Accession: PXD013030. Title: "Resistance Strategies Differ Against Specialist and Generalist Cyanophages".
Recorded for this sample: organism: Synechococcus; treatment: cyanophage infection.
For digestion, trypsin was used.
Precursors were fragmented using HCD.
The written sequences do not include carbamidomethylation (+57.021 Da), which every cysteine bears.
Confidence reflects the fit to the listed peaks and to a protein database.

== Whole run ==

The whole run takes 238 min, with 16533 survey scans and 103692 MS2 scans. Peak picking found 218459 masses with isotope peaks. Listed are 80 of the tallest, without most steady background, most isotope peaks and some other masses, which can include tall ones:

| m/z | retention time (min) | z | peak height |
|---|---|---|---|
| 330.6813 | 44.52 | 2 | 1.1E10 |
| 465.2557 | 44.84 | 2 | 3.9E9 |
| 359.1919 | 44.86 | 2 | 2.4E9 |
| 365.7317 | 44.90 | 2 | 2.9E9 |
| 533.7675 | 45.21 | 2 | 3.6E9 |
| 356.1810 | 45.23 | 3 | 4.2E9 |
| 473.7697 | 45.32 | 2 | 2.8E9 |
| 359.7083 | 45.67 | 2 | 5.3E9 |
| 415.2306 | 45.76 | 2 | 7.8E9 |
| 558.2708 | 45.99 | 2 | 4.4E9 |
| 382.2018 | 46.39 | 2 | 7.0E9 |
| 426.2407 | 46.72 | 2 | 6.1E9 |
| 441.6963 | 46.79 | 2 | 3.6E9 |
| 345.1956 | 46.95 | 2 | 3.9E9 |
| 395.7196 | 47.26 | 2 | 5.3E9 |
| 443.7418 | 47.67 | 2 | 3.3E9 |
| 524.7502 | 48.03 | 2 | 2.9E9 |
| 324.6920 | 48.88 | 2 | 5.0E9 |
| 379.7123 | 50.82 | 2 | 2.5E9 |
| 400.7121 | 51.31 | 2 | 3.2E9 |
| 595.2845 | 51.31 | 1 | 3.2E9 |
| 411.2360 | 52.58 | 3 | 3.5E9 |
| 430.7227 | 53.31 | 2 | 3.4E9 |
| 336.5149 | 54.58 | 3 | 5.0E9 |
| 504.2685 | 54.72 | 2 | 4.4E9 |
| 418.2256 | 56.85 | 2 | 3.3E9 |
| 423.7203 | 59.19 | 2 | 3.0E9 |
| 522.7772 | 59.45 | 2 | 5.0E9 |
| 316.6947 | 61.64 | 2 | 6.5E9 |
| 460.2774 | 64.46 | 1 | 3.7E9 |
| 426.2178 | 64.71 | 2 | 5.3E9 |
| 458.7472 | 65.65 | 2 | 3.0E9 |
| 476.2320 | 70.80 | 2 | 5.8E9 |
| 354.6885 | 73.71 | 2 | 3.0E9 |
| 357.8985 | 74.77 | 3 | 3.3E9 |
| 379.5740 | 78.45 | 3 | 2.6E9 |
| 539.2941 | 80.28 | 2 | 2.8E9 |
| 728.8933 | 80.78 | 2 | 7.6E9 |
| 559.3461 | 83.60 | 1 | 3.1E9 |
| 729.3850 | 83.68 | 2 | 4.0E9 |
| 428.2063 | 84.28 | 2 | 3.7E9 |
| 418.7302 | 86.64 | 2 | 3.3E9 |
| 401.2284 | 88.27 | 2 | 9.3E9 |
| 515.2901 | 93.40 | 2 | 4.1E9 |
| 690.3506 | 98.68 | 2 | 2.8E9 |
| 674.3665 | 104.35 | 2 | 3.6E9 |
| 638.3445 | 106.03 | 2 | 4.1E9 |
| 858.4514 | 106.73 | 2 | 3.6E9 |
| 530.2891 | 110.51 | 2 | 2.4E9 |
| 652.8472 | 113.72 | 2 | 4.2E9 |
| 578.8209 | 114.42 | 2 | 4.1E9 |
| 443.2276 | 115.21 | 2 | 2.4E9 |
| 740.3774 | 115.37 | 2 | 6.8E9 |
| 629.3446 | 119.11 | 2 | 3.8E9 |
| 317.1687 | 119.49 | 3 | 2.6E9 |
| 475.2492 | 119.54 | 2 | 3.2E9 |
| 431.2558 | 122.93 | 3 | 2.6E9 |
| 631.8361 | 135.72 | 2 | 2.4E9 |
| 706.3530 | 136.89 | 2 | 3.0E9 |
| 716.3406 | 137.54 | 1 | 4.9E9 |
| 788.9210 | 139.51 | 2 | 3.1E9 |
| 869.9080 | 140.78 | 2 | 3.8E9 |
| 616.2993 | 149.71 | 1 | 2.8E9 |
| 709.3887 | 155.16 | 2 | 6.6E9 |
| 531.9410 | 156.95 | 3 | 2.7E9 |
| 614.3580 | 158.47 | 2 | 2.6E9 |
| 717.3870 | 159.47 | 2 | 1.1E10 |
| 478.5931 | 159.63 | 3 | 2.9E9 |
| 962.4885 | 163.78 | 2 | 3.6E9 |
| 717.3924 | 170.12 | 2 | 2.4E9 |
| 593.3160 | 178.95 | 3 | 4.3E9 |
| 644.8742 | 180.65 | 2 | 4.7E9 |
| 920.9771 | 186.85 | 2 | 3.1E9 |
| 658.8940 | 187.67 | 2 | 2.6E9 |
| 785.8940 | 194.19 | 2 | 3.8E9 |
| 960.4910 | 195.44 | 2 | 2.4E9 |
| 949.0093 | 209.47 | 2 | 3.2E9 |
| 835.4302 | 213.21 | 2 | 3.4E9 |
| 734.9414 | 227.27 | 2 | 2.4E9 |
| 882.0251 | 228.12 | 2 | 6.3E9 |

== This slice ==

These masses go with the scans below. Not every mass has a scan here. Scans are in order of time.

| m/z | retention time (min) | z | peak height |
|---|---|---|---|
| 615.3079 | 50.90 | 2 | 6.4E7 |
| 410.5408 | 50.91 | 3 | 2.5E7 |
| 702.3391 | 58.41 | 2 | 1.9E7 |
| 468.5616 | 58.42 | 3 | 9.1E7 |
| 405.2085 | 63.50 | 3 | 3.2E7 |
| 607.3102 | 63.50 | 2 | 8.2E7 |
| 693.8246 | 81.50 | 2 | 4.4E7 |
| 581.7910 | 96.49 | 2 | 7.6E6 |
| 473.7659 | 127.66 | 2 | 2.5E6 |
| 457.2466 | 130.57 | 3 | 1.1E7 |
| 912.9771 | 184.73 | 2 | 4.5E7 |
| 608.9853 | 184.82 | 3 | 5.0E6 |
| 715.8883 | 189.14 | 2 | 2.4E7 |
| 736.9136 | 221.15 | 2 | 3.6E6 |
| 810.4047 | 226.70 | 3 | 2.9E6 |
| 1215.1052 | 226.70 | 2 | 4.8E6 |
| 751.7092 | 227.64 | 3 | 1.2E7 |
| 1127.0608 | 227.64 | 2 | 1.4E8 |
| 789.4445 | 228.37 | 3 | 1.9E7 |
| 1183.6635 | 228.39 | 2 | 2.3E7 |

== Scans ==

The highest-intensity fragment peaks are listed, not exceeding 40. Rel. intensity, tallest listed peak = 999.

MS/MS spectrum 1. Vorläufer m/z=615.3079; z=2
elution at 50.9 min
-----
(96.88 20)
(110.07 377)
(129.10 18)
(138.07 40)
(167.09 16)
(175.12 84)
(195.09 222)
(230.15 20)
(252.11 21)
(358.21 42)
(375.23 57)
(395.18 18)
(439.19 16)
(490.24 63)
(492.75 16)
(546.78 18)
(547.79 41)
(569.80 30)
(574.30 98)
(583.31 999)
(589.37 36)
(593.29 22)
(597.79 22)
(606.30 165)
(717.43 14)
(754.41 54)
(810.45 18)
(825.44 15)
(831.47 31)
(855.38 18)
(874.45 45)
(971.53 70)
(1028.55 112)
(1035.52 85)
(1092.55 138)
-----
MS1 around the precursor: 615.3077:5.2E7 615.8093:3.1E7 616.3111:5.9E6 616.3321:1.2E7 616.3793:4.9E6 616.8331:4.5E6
Candidate sequences:
1. HGGM(ox)NQTITVR - firm, 99%
Assigned peaks: 110.07 immonium H, 167.09 a2+, 175.12 y1+, 195.09 b2+, 252.11 b3+, 358.21 y3-NH3+, 375.23 y3+, 546.78 y10++, 583.31 p-CH4SO++, 589.37 y5+, 606.30 p-H2O++, 717.43 y6+, 831.47 y7+, 855.38 b8+, 971.53 y9-CH4SO+, 1028.55 y10-CH4SO+, 1035.52 y9+, 1092.55 y10+

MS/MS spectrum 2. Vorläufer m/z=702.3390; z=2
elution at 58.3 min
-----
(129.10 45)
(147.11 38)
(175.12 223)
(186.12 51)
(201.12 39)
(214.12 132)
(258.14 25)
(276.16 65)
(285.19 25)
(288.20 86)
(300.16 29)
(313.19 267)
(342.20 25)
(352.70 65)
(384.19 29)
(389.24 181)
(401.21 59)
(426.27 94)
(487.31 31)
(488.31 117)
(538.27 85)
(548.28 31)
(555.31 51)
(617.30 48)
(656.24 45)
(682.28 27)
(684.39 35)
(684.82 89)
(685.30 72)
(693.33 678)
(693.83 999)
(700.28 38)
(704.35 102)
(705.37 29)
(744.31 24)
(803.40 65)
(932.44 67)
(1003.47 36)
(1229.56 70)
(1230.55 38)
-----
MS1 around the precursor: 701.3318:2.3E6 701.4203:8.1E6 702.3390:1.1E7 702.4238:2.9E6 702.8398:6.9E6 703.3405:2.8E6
Candidate sequences:
1. QAEQQDRFPER - firm, 99%
Assigned peaks: 175.12 y1+, 352.70 y5++, 384.19 y3-NH3+, 401.21 y3+, 538.27 y8++, 548.28 y4+, 682.28 b6-H2O+, 693.33 p-H2O++, 693.83 p-NH3++, 700.28 b6+, 1003.47 b8+, 1229.56 b10+

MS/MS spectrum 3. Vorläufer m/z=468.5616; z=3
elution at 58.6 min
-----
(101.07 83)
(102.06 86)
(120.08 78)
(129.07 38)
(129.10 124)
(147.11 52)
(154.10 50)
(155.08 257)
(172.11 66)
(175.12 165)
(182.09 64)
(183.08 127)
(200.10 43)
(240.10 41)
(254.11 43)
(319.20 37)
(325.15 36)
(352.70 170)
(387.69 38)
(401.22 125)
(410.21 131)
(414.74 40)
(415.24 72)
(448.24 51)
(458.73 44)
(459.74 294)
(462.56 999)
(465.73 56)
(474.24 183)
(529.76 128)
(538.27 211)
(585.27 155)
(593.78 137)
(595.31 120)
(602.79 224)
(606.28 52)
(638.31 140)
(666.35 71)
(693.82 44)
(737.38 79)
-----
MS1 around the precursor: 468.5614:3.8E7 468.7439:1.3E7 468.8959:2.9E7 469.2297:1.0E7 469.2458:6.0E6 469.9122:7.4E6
The same neutral mass as scan 2, at another charge and at about the same time. The peaks in common include scan 2's y1+, y3+, y5++ and y8++.
Candidate sequences:
1. QAEQQDRFPER - firm, 99%
Assigned peaks: 101.07 a1+, 102.06 immonium E, 120.08 immonium F, 172.11 a2+, 175.12 y1+, 182.09 b2-H2O+, 183.08 b2-NH3+, 200.10 b2+, 352.70 y5++, 401.22 y3+, 410.21 y6++, 462.56 p-H2O+++, 465.73 y7-NH3++, 474.24 y7++, 529.76 y8-NH3++, 538.27 y8++, 593.78 y9-H2O++, 602.79 y9++, 606.28 b10-H2O++, 638.31 y10++
Likely interfering peptide: QAAAFEATK [z=2] - 147.11 y1+, 319.20 y3+, 448.24 y4+, 595.31 y5+, 666.35 y6+, 737.38 y7+

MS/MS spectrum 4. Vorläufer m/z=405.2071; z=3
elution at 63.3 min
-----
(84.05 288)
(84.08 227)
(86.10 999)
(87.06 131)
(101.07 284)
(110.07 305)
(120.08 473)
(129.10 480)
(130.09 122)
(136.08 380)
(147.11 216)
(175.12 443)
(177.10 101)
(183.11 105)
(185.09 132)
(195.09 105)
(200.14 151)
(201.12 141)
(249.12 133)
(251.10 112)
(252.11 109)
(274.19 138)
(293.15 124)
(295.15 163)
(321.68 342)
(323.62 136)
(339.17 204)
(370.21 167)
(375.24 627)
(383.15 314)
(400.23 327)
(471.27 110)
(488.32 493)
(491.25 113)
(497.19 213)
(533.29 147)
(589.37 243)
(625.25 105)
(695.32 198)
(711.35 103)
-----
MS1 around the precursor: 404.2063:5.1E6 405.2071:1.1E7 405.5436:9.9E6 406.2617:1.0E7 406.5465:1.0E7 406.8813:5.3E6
Relative to scan 1, this peptide measures about 16.00 Da lighter. The peaks in common include that scan's b2+, b3+, y1+, y3+ and y5+.
Candidate sequences:
1. HGGMNQTITVR - good, 90%
Assigned peaks: 84.05 immonium Q-NH3, 86.10 immonium L/I, 87.06 immonium N, 101.07 immonium Q, 110.07 immonium H, 175.12 y1+, 183.11 internal-TV-H2O, 195.09 b2+, 201.12 internal-TV, 252.11 b3+, 274.19 y2+, 375.24 y3+, 383.15 b4+, 488.32 y4+, 497.19 b5+, 589.37 y5+, 625.25 b6+

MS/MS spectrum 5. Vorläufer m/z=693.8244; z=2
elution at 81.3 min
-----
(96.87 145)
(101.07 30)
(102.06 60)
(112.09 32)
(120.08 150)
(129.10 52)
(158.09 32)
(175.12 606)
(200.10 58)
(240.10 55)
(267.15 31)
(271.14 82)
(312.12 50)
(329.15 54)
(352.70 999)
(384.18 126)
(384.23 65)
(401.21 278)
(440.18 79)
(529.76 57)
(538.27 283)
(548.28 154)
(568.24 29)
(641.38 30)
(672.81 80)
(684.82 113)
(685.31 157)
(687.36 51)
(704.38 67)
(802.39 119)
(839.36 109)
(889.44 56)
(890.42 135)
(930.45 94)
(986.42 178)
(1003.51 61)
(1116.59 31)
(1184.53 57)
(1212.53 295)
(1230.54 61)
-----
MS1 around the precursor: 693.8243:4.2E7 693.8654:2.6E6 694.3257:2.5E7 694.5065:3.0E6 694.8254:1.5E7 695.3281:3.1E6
Against scan 3, the neutral mass is about 17.03 Da lighter. Recurring here: scan 3's y1+, y3+, y5++ and y8++.
Candidate sequences:
1. (pyro)-QAEQQDRFPER - firm, 99%
Assigned peaks: 101.07 immonium Q, 102.06 immonium E, 112.09 immonium R-NH3, 120.08 immonium F, 158.09 y1-NH3+, 175.12 y1+, 312.12 b3+, 329.15 internal-AEQ, 352.70 y5++, 384.18 y3-NH3+, 401.21 y3+, 440.18 b4+, 529.76 y8-NH3++, 538.27 y8++, 548.28 y4+, 568.24 b5+, 684.82 p-H2O++, 685.31 p-NH3++, 687.36 y5-NH3+, 704.38 y5+, 802.39 y6-NH3+, 839.36 b7+, 930.45 y7-NH3+, 986.42 b8+, 1184.53 a10+, 1212.53 b10+

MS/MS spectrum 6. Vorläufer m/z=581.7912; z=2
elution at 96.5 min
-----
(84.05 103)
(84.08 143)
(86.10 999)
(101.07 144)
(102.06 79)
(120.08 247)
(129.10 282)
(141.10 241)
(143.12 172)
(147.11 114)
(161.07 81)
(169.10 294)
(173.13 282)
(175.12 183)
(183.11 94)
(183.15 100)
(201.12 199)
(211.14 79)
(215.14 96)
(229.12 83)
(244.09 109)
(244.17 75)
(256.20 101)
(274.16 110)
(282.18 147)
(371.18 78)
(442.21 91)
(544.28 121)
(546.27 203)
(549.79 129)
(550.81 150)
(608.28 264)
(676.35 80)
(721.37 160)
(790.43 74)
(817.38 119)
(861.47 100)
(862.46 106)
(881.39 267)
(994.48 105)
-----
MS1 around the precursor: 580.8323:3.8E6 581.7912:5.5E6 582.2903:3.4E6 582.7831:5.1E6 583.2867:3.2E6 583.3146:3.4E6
Candidate sequences:
1. APLCISAAM(ox)GR - firm, 99%
Assigned peaks: 86.10 immonium L/I, 141.10 a2+, 169.10 b2+, 173.13 internal-IS-CO, 175.12 y1+, 183.11 internal-IS-H2O, 183.15 internal-PL-CO, 201.12 internal-IS, 211.14 internal-PL, 282.18 b3+, 371.18 internal-PLC, 442.21 b4+, 544.28 y6-CH4SO+, 546.27 y10++, 549.79 p-CH4SO++, 608.28 y6+, 721.37 y7+, 881.39 y8+, 994.48 y9+

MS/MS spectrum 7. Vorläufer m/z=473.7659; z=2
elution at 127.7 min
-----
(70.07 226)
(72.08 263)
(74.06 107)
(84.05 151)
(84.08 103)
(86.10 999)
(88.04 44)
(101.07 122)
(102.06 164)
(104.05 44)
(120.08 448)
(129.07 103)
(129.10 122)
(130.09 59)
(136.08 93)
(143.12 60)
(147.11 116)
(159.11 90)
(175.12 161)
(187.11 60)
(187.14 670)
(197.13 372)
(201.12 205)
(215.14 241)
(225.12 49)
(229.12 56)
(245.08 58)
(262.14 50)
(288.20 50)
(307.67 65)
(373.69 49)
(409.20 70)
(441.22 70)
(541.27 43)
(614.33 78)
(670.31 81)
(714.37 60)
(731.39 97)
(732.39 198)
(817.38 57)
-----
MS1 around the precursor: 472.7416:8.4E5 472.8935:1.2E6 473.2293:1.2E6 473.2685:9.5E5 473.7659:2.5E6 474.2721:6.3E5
Candidate sequences:
1. TLSIDELR - good, 90%
Assigned peaks: 74.06 a1+, 84.05 immonium E-H2O, 86.10 immonium L/I, 88.04 immonium D, 102.06 immonium E, 175.12 y1+, 187.14 a2+, 197.13 b2-H2O+, 201.12 internal-LS, 215.14 b2+, 229.12 internal-ID, 245.08 internal-DE, 288.20 y2+, 714.37 y6-H2O+, 732.39 y6+

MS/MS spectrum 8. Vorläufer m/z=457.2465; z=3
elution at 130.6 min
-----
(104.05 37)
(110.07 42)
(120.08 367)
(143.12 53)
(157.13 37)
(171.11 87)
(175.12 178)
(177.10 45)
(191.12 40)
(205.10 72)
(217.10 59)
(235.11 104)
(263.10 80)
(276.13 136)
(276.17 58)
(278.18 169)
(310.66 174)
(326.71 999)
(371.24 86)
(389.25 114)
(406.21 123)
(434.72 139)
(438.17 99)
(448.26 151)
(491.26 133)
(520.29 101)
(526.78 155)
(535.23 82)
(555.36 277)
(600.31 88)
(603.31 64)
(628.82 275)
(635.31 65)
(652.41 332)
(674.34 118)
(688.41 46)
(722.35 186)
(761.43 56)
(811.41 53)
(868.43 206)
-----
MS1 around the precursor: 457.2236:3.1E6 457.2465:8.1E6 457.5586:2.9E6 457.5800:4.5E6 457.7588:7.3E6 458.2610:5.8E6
Candidate sequences:
1. IGFAIGHADVVDR - firm, 99%
Assigned peaks: 110.07 immonium H, 120.08 immonium F, 143.12 a2+, 171.11 b2+, 175.12 y1+, 276.13 internal-GFA, 406.21 y7++, 434.72 y8++, 491.26 b10++, 526.78 y10++, 600.31 y11++, 603.31 y5+, 628.82 y12++, 811.41 y7+, 868.43 y8+
Likely interfering peptide: ANHDPISDMLTR [z=3] - 276.17 y2+, 389.25 y3+, 438.17 b4+, 520.29 y4+, 535.23 b5+, 635.31 y5+, 722.35 y6+

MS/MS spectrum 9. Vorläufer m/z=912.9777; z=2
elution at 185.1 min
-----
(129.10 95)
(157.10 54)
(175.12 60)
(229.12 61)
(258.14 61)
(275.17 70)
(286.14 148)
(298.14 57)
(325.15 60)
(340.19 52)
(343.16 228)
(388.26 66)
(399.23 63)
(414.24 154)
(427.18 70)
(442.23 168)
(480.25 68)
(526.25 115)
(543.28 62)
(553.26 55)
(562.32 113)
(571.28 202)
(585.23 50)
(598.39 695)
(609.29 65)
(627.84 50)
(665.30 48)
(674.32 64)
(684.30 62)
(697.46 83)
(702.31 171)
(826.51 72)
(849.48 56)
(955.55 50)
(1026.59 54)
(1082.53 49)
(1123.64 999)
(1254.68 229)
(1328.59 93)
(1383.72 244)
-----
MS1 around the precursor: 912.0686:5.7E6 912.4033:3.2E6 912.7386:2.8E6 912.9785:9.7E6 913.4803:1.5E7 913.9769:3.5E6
Candidate sequences:
1. GDLGVEMPAEEVPLLQK - firm, 99%
Assigned peaks: 129.10 y1-H2O+, 157.10 internal-GV, 229.12 internal-DL, 258.14 a3+, 275.17 y2+, 286.14 b3+, 298.14 internal-PAE, 325.15 b4-H2O+, 343.16 b4+, 388.26 y3+, 399.23 internal-LGVE, 414.24 a5+, 427.18 internal-PAEE, 442.23 b5+, 526.25 internal-PAEEV, 543.28 a6+, 553.26 b6-H2O+, 562.32 y10++, 571.28 b6+, 598.39 y5+, 627.84 y11++, 674.32 a7+, 684.30 b7-H2O+, 697.46 y6+, 702.31 b7+, 826.51 y7+, 955.55 y8+, 1026.59 y9+, 1123.64 y10+, 1254.68 y11+, 1383.72 y12+

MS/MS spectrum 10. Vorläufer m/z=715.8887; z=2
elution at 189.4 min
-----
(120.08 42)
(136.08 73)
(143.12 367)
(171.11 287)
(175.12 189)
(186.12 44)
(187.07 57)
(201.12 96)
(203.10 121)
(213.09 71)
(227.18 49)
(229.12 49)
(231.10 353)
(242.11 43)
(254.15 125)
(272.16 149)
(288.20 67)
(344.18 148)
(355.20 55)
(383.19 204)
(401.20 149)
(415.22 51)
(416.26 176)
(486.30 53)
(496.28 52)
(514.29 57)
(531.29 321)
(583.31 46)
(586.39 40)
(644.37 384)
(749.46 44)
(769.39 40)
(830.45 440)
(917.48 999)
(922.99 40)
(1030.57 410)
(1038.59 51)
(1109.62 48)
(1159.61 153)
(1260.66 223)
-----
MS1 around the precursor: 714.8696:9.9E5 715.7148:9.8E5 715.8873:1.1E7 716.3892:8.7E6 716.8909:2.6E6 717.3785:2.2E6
Candidate sequences:
1. AVTELSWIDQIR - firm, 99%
Assigned peaks: 143.12 a2+, 171.11 b2+, 175.12 y1+, 201.12 internal-VT, 203.10 internal-TE-CO, 213.09 internal-TE-H2O, 229.12 internal-ID, 231.10 internal-TE, 254.15 b3-H2O+, 272.16 b3+, 288.20 y2+, 344.18 internal-TEL, 383.19 b4-H2O+, 401.20 b4+, 416.26 y3+, 496.28 b5-H2O+, 514.29 b5+, 531.29 y4+, 583.31 b6-H2O+, 644.37 y5+, 769.39 b7-H2O+, 830.45 y6+, 917.48 y7+, 1030.57 y8+, 1159.61 y9+, 1260.66 y10+

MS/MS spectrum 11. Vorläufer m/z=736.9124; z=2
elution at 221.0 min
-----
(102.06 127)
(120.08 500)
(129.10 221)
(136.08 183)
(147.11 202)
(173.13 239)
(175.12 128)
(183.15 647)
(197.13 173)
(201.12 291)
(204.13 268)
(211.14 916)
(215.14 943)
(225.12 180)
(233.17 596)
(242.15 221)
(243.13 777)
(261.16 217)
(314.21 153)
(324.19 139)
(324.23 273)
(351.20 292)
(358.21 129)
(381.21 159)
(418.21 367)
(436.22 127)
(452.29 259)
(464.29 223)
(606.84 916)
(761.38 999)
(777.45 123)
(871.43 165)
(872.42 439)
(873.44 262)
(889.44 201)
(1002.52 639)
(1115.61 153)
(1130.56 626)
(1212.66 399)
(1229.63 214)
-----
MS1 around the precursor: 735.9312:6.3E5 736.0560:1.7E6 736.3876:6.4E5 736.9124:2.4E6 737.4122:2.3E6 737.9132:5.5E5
Candidate sequences:
1. LFPLIQPLDW(ox)SK - fair, 75%
2. none of these - speculative, 25%
Assigned peaks: 120.08 immonium F, 129.10 y1-H2O+, 147.11 y1+, 183.15 internal-PL-CO, 211.14 internal-PL, 233.17 a2+, 242.15 internal-IQ, 261.16 b2+, 324.23 internal-PLI, 358.21 b3+, 418.21 y3-H2O+, 436.22 y3+, 452.29 internal-PLIQ, 606.84 y10++, 761.38 y6+, 871.43 y7-H2O+, 872.42 y7-NH3+, 889.44 y7+, 1002.52 y8+, 1115.61 y9+, 1212.66 y10+

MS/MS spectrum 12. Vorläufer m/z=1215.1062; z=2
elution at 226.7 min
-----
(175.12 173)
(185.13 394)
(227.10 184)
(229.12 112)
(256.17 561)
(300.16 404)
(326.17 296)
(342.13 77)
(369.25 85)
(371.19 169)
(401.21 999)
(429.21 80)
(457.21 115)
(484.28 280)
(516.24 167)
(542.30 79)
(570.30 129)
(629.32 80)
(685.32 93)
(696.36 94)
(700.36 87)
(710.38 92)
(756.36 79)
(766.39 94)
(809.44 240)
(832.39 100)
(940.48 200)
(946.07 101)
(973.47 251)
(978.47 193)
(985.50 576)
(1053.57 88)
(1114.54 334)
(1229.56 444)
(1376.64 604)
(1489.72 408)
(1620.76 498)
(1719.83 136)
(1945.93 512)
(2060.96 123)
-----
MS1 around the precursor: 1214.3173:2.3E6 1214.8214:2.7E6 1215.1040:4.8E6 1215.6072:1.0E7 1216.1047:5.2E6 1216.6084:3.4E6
Candidate sequences:
1. ALALDPEVMLFDEPTSALDPER - firm, 99%
Assigned peaks: 175.12 y1+, 185.13 b2+, 227.10 internal-PE, 229.12 internal-LD, 256.17 b3+, 300.16 internal-ALD, 326.17 internal-LDP, 342.13 internal-DPE, 369.25 b4+, 401.21 y3+, 457.21 internal-PEVM, 484.28 b5+, 516.24 y4+, 570.30 internal-PEVML, 629.32 y5+, 700.36 y6+, 710.38 b7+, 809.44 b8+, 940.48 b9+, 973.47 y17++, 985.50 y9+, 1053.57 b10+, 1114.54 y10+, 1229.56 y11+, 1376.64 y12+, 1489.72 y13+, 1620.76 y14+, 1719.83 y15+, 1945.93 y17+, 2060.96 y18+

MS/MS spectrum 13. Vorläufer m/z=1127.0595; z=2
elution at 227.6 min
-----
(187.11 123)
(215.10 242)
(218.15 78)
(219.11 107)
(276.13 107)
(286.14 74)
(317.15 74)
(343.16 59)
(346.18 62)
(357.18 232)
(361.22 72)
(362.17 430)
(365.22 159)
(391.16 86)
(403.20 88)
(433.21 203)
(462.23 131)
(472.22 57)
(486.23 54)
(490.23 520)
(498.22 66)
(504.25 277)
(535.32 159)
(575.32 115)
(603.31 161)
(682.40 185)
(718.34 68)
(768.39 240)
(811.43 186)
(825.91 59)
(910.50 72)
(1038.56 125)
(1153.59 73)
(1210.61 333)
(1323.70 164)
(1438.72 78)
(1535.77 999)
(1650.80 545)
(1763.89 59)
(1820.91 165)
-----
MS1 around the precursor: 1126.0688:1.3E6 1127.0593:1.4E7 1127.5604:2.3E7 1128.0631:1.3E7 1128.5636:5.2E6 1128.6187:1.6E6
Candidate sequences:
1. DVFAGIDPDLGDQVEFGLFAK - firm, 99%
Assigned peaks: 187.11 a2+, 215.10 b2+, 218.15 y2+, 219.11 internal-FA, 276.13 internal-FAG, 286.14 internal-GID, 343.16 internal-DQV, 357.18 internal-QVE, 362.17 b3+, 365.22 y3+, 433.21 b4+, 462.23 a5+, 472.22 b5-H2O+, 490.23 b5+, 498.22 internal-PDLGD, 504.25 internal-QVEF, 535.32 y5+, 575.32 a6+, 603.31 b6+, 682.40 y6+, 718.34 b7+, 768.39 y14++, 811.43 y7+, 825.91 y15++, 910.50 y8+, 1038.56 y9+, 1153.59 y10+, 1210.61 y11+, 1323.70 y12+, 1438.72 y13+, 1535.77 y14+, 1650.80 y15+, 1763.89 y16+, 1820.91 y17+

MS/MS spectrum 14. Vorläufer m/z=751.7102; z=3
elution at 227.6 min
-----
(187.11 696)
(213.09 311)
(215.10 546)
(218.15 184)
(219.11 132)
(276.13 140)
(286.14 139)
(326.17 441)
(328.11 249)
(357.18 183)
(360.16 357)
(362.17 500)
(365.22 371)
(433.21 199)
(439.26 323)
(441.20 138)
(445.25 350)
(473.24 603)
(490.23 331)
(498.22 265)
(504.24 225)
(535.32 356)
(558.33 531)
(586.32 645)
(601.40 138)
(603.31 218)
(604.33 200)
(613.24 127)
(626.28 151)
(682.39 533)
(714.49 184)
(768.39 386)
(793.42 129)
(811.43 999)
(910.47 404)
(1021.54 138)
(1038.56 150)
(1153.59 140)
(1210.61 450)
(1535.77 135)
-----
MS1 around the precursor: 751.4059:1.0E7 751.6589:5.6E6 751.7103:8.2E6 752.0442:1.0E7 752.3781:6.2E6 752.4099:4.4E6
Same neutral mass as scan 13, in a different charge state and at about the same time. Shared peaks include scan 13's y5+, y6+, y7+, y9+, y10+, y11+, y14+ and y14++.
Candidate sequences:
1. DVFAGIDPDLGDQVEFGLFAK - firm, 99%
Assigned peaks: 187.11 a2+, 213.09 internal-DP, 215.10 b2+, 218.15 y2+, 219.11 internal-FA, 276.13 internal-FAG, 286.14 internal-GID, 326.17 internal-IDP, 328.11 internal-DPD, 357.18 internal-QVE, 362.17 b3+, 365.22 y3+, 433.21 b4+, 441.20 internal-IDPD, 490.23 b5+, 498.22 internal-PDLGD, 504.24 internal-QVEF, 535.32 y5+, 603.31 b6+, 626.28 internal-PDLGDQ, 682.39 y6+, 768.39 y14++, 793.42 y7-H2O+, 811.43 y7+, 1021.54 y9-NH3+, 1038.56 y9+, 1153.59 y10+, 1210.61 y11+, 1535.77 y14+

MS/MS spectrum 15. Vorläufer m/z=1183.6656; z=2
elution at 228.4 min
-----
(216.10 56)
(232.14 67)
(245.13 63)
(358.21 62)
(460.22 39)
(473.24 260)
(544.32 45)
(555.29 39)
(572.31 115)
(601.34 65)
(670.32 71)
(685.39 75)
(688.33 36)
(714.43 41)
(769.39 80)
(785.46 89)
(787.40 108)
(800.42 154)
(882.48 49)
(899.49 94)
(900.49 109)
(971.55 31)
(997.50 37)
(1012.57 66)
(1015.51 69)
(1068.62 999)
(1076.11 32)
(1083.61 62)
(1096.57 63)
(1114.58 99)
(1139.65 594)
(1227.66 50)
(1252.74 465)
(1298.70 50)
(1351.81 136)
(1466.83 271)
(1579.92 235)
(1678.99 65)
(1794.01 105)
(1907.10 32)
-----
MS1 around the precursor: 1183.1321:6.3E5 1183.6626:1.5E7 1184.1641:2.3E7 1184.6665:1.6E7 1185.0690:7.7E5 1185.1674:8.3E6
Candidate sequences:
1. SQPFLDVLDVLAPSVALGQAIGR - firm, 99%
Assigned peaks: 216.10 b2+, 232.14 y2+, 245.13 internal-PF, 358.21 internal-PFL, 460.22 b4+, 473.24 internal-PFLD, 544.32 y5+, 555.29 b5-H2O+, 572.31 internal-PFLDV, 601.34 y6+, 670.32 b6-H2O+, 685.39 internal-PFLDVL, 688.33 b6+, 714.43 y7+, 769.39 b7-H2O+, 785.46 y8+, 787.40 b7+, 882.48 b8-H2O+, 900.49 b8+, 997.50 b9-H2O+, 1015.51 b9+, 1068.62 y11+, 1076.11 y21++, 1096.57 b10-H2O+, 1114.58 b10+, 1139.65 y12+, 1227.66 b11+, 1252.74 y13+, 1298.70 b12+, 1351.81 y14+, 1466.83 y15+, 1579.92 y16+, 1678.99 y17+, 1794.01 y18+, 1907.10 y19+

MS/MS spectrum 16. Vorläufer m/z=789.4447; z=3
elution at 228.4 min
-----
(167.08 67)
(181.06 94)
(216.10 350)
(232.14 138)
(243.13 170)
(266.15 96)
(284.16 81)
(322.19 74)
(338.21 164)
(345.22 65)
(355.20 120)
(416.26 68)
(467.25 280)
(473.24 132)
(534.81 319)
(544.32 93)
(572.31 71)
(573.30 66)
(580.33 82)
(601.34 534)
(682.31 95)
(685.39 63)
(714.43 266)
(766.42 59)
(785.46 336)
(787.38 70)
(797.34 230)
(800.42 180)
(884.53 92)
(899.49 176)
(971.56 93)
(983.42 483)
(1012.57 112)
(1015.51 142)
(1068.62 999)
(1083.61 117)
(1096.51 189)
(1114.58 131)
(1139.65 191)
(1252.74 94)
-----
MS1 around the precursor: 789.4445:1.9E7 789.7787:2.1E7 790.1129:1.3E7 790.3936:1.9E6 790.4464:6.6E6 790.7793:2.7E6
Same neutral mass as scan 15, in a different charge state and at about the same time. Shared peaks include scan 15's y2+, y5+, y6+, y7+, y8+, y11+, y12+ and y13+.
Candidate sequences:
1. SQPFLDVLDVLAPSVALGQAIGR - firm, 99%
Assigned peaks: 216.10 b2+, 232.14 y2+, 266.15 internal-PSV-H2O, 284.16 internal-PSV, 345.22 y3+, 355.20 internal-APSV, 416.26 y4+, 473.24 internal-PFLD, 534.81 y11++, 544.32 y5+, 572.31 internal-PFLDV, 573.30 b5+, 601.34 y6+, 685.39 y20+++, 714.43 y7+, 785.46 y8+, 884.53 y9+, 971.56 y10+, 1015.51 b9+, 1068.62 y11+, 1114.58 b10+, 1139.65 y12+, 1252.74 y13+

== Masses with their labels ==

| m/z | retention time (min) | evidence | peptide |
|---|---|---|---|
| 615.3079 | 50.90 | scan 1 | HGGM(ox)NQTITVR |
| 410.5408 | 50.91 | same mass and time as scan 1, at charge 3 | HGGM(ox)NQTITVR |
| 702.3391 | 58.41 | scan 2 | QAEQQDRFPER |
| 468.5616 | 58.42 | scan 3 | QAEQQDRFPER |
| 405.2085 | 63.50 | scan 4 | HGGMNQTITVR |
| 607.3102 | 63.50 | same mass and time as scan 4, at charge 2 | HGGMNQTITVR |
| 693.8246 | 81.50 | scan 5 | (pyro)-QAEQQDRFPER |
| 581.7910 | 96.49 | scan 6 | APLCISAAM(ox)GR |
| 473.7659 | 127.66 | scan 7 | TLSIDELR |
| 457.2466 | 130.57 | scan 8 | IGFAIGHADVVDR |
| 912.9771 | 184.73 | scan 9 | GDLGVEMPAEEVPLLQK |
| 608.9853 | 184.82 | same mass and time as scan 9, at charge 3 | GDLGVEMPAEEVPLLQK |
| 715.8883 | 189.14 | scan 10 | AVTELSWIDQIR |
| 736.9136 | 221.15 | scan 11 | LFPLIQPLDW(ox)SK (uncertain) |
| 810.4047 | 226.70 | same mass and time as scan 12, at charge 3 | ALALDPEVMLFDEPTSALDPER |
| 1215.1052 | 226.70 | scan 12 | ALALDPEVMLFDEPTSALDPER |
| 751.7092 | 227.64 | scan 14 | DVFAGIDPDLGDQVEFGLFAK |
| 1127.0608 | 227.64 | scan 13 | DVFAGIDPDLGDQVEFGLFAK |
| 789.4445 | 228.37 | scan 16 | SQPFLDVLDVLAPSVALGQAIGR |
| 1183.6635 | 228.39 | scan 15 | SQPFLDVLDVLAPSVALGQAIGR |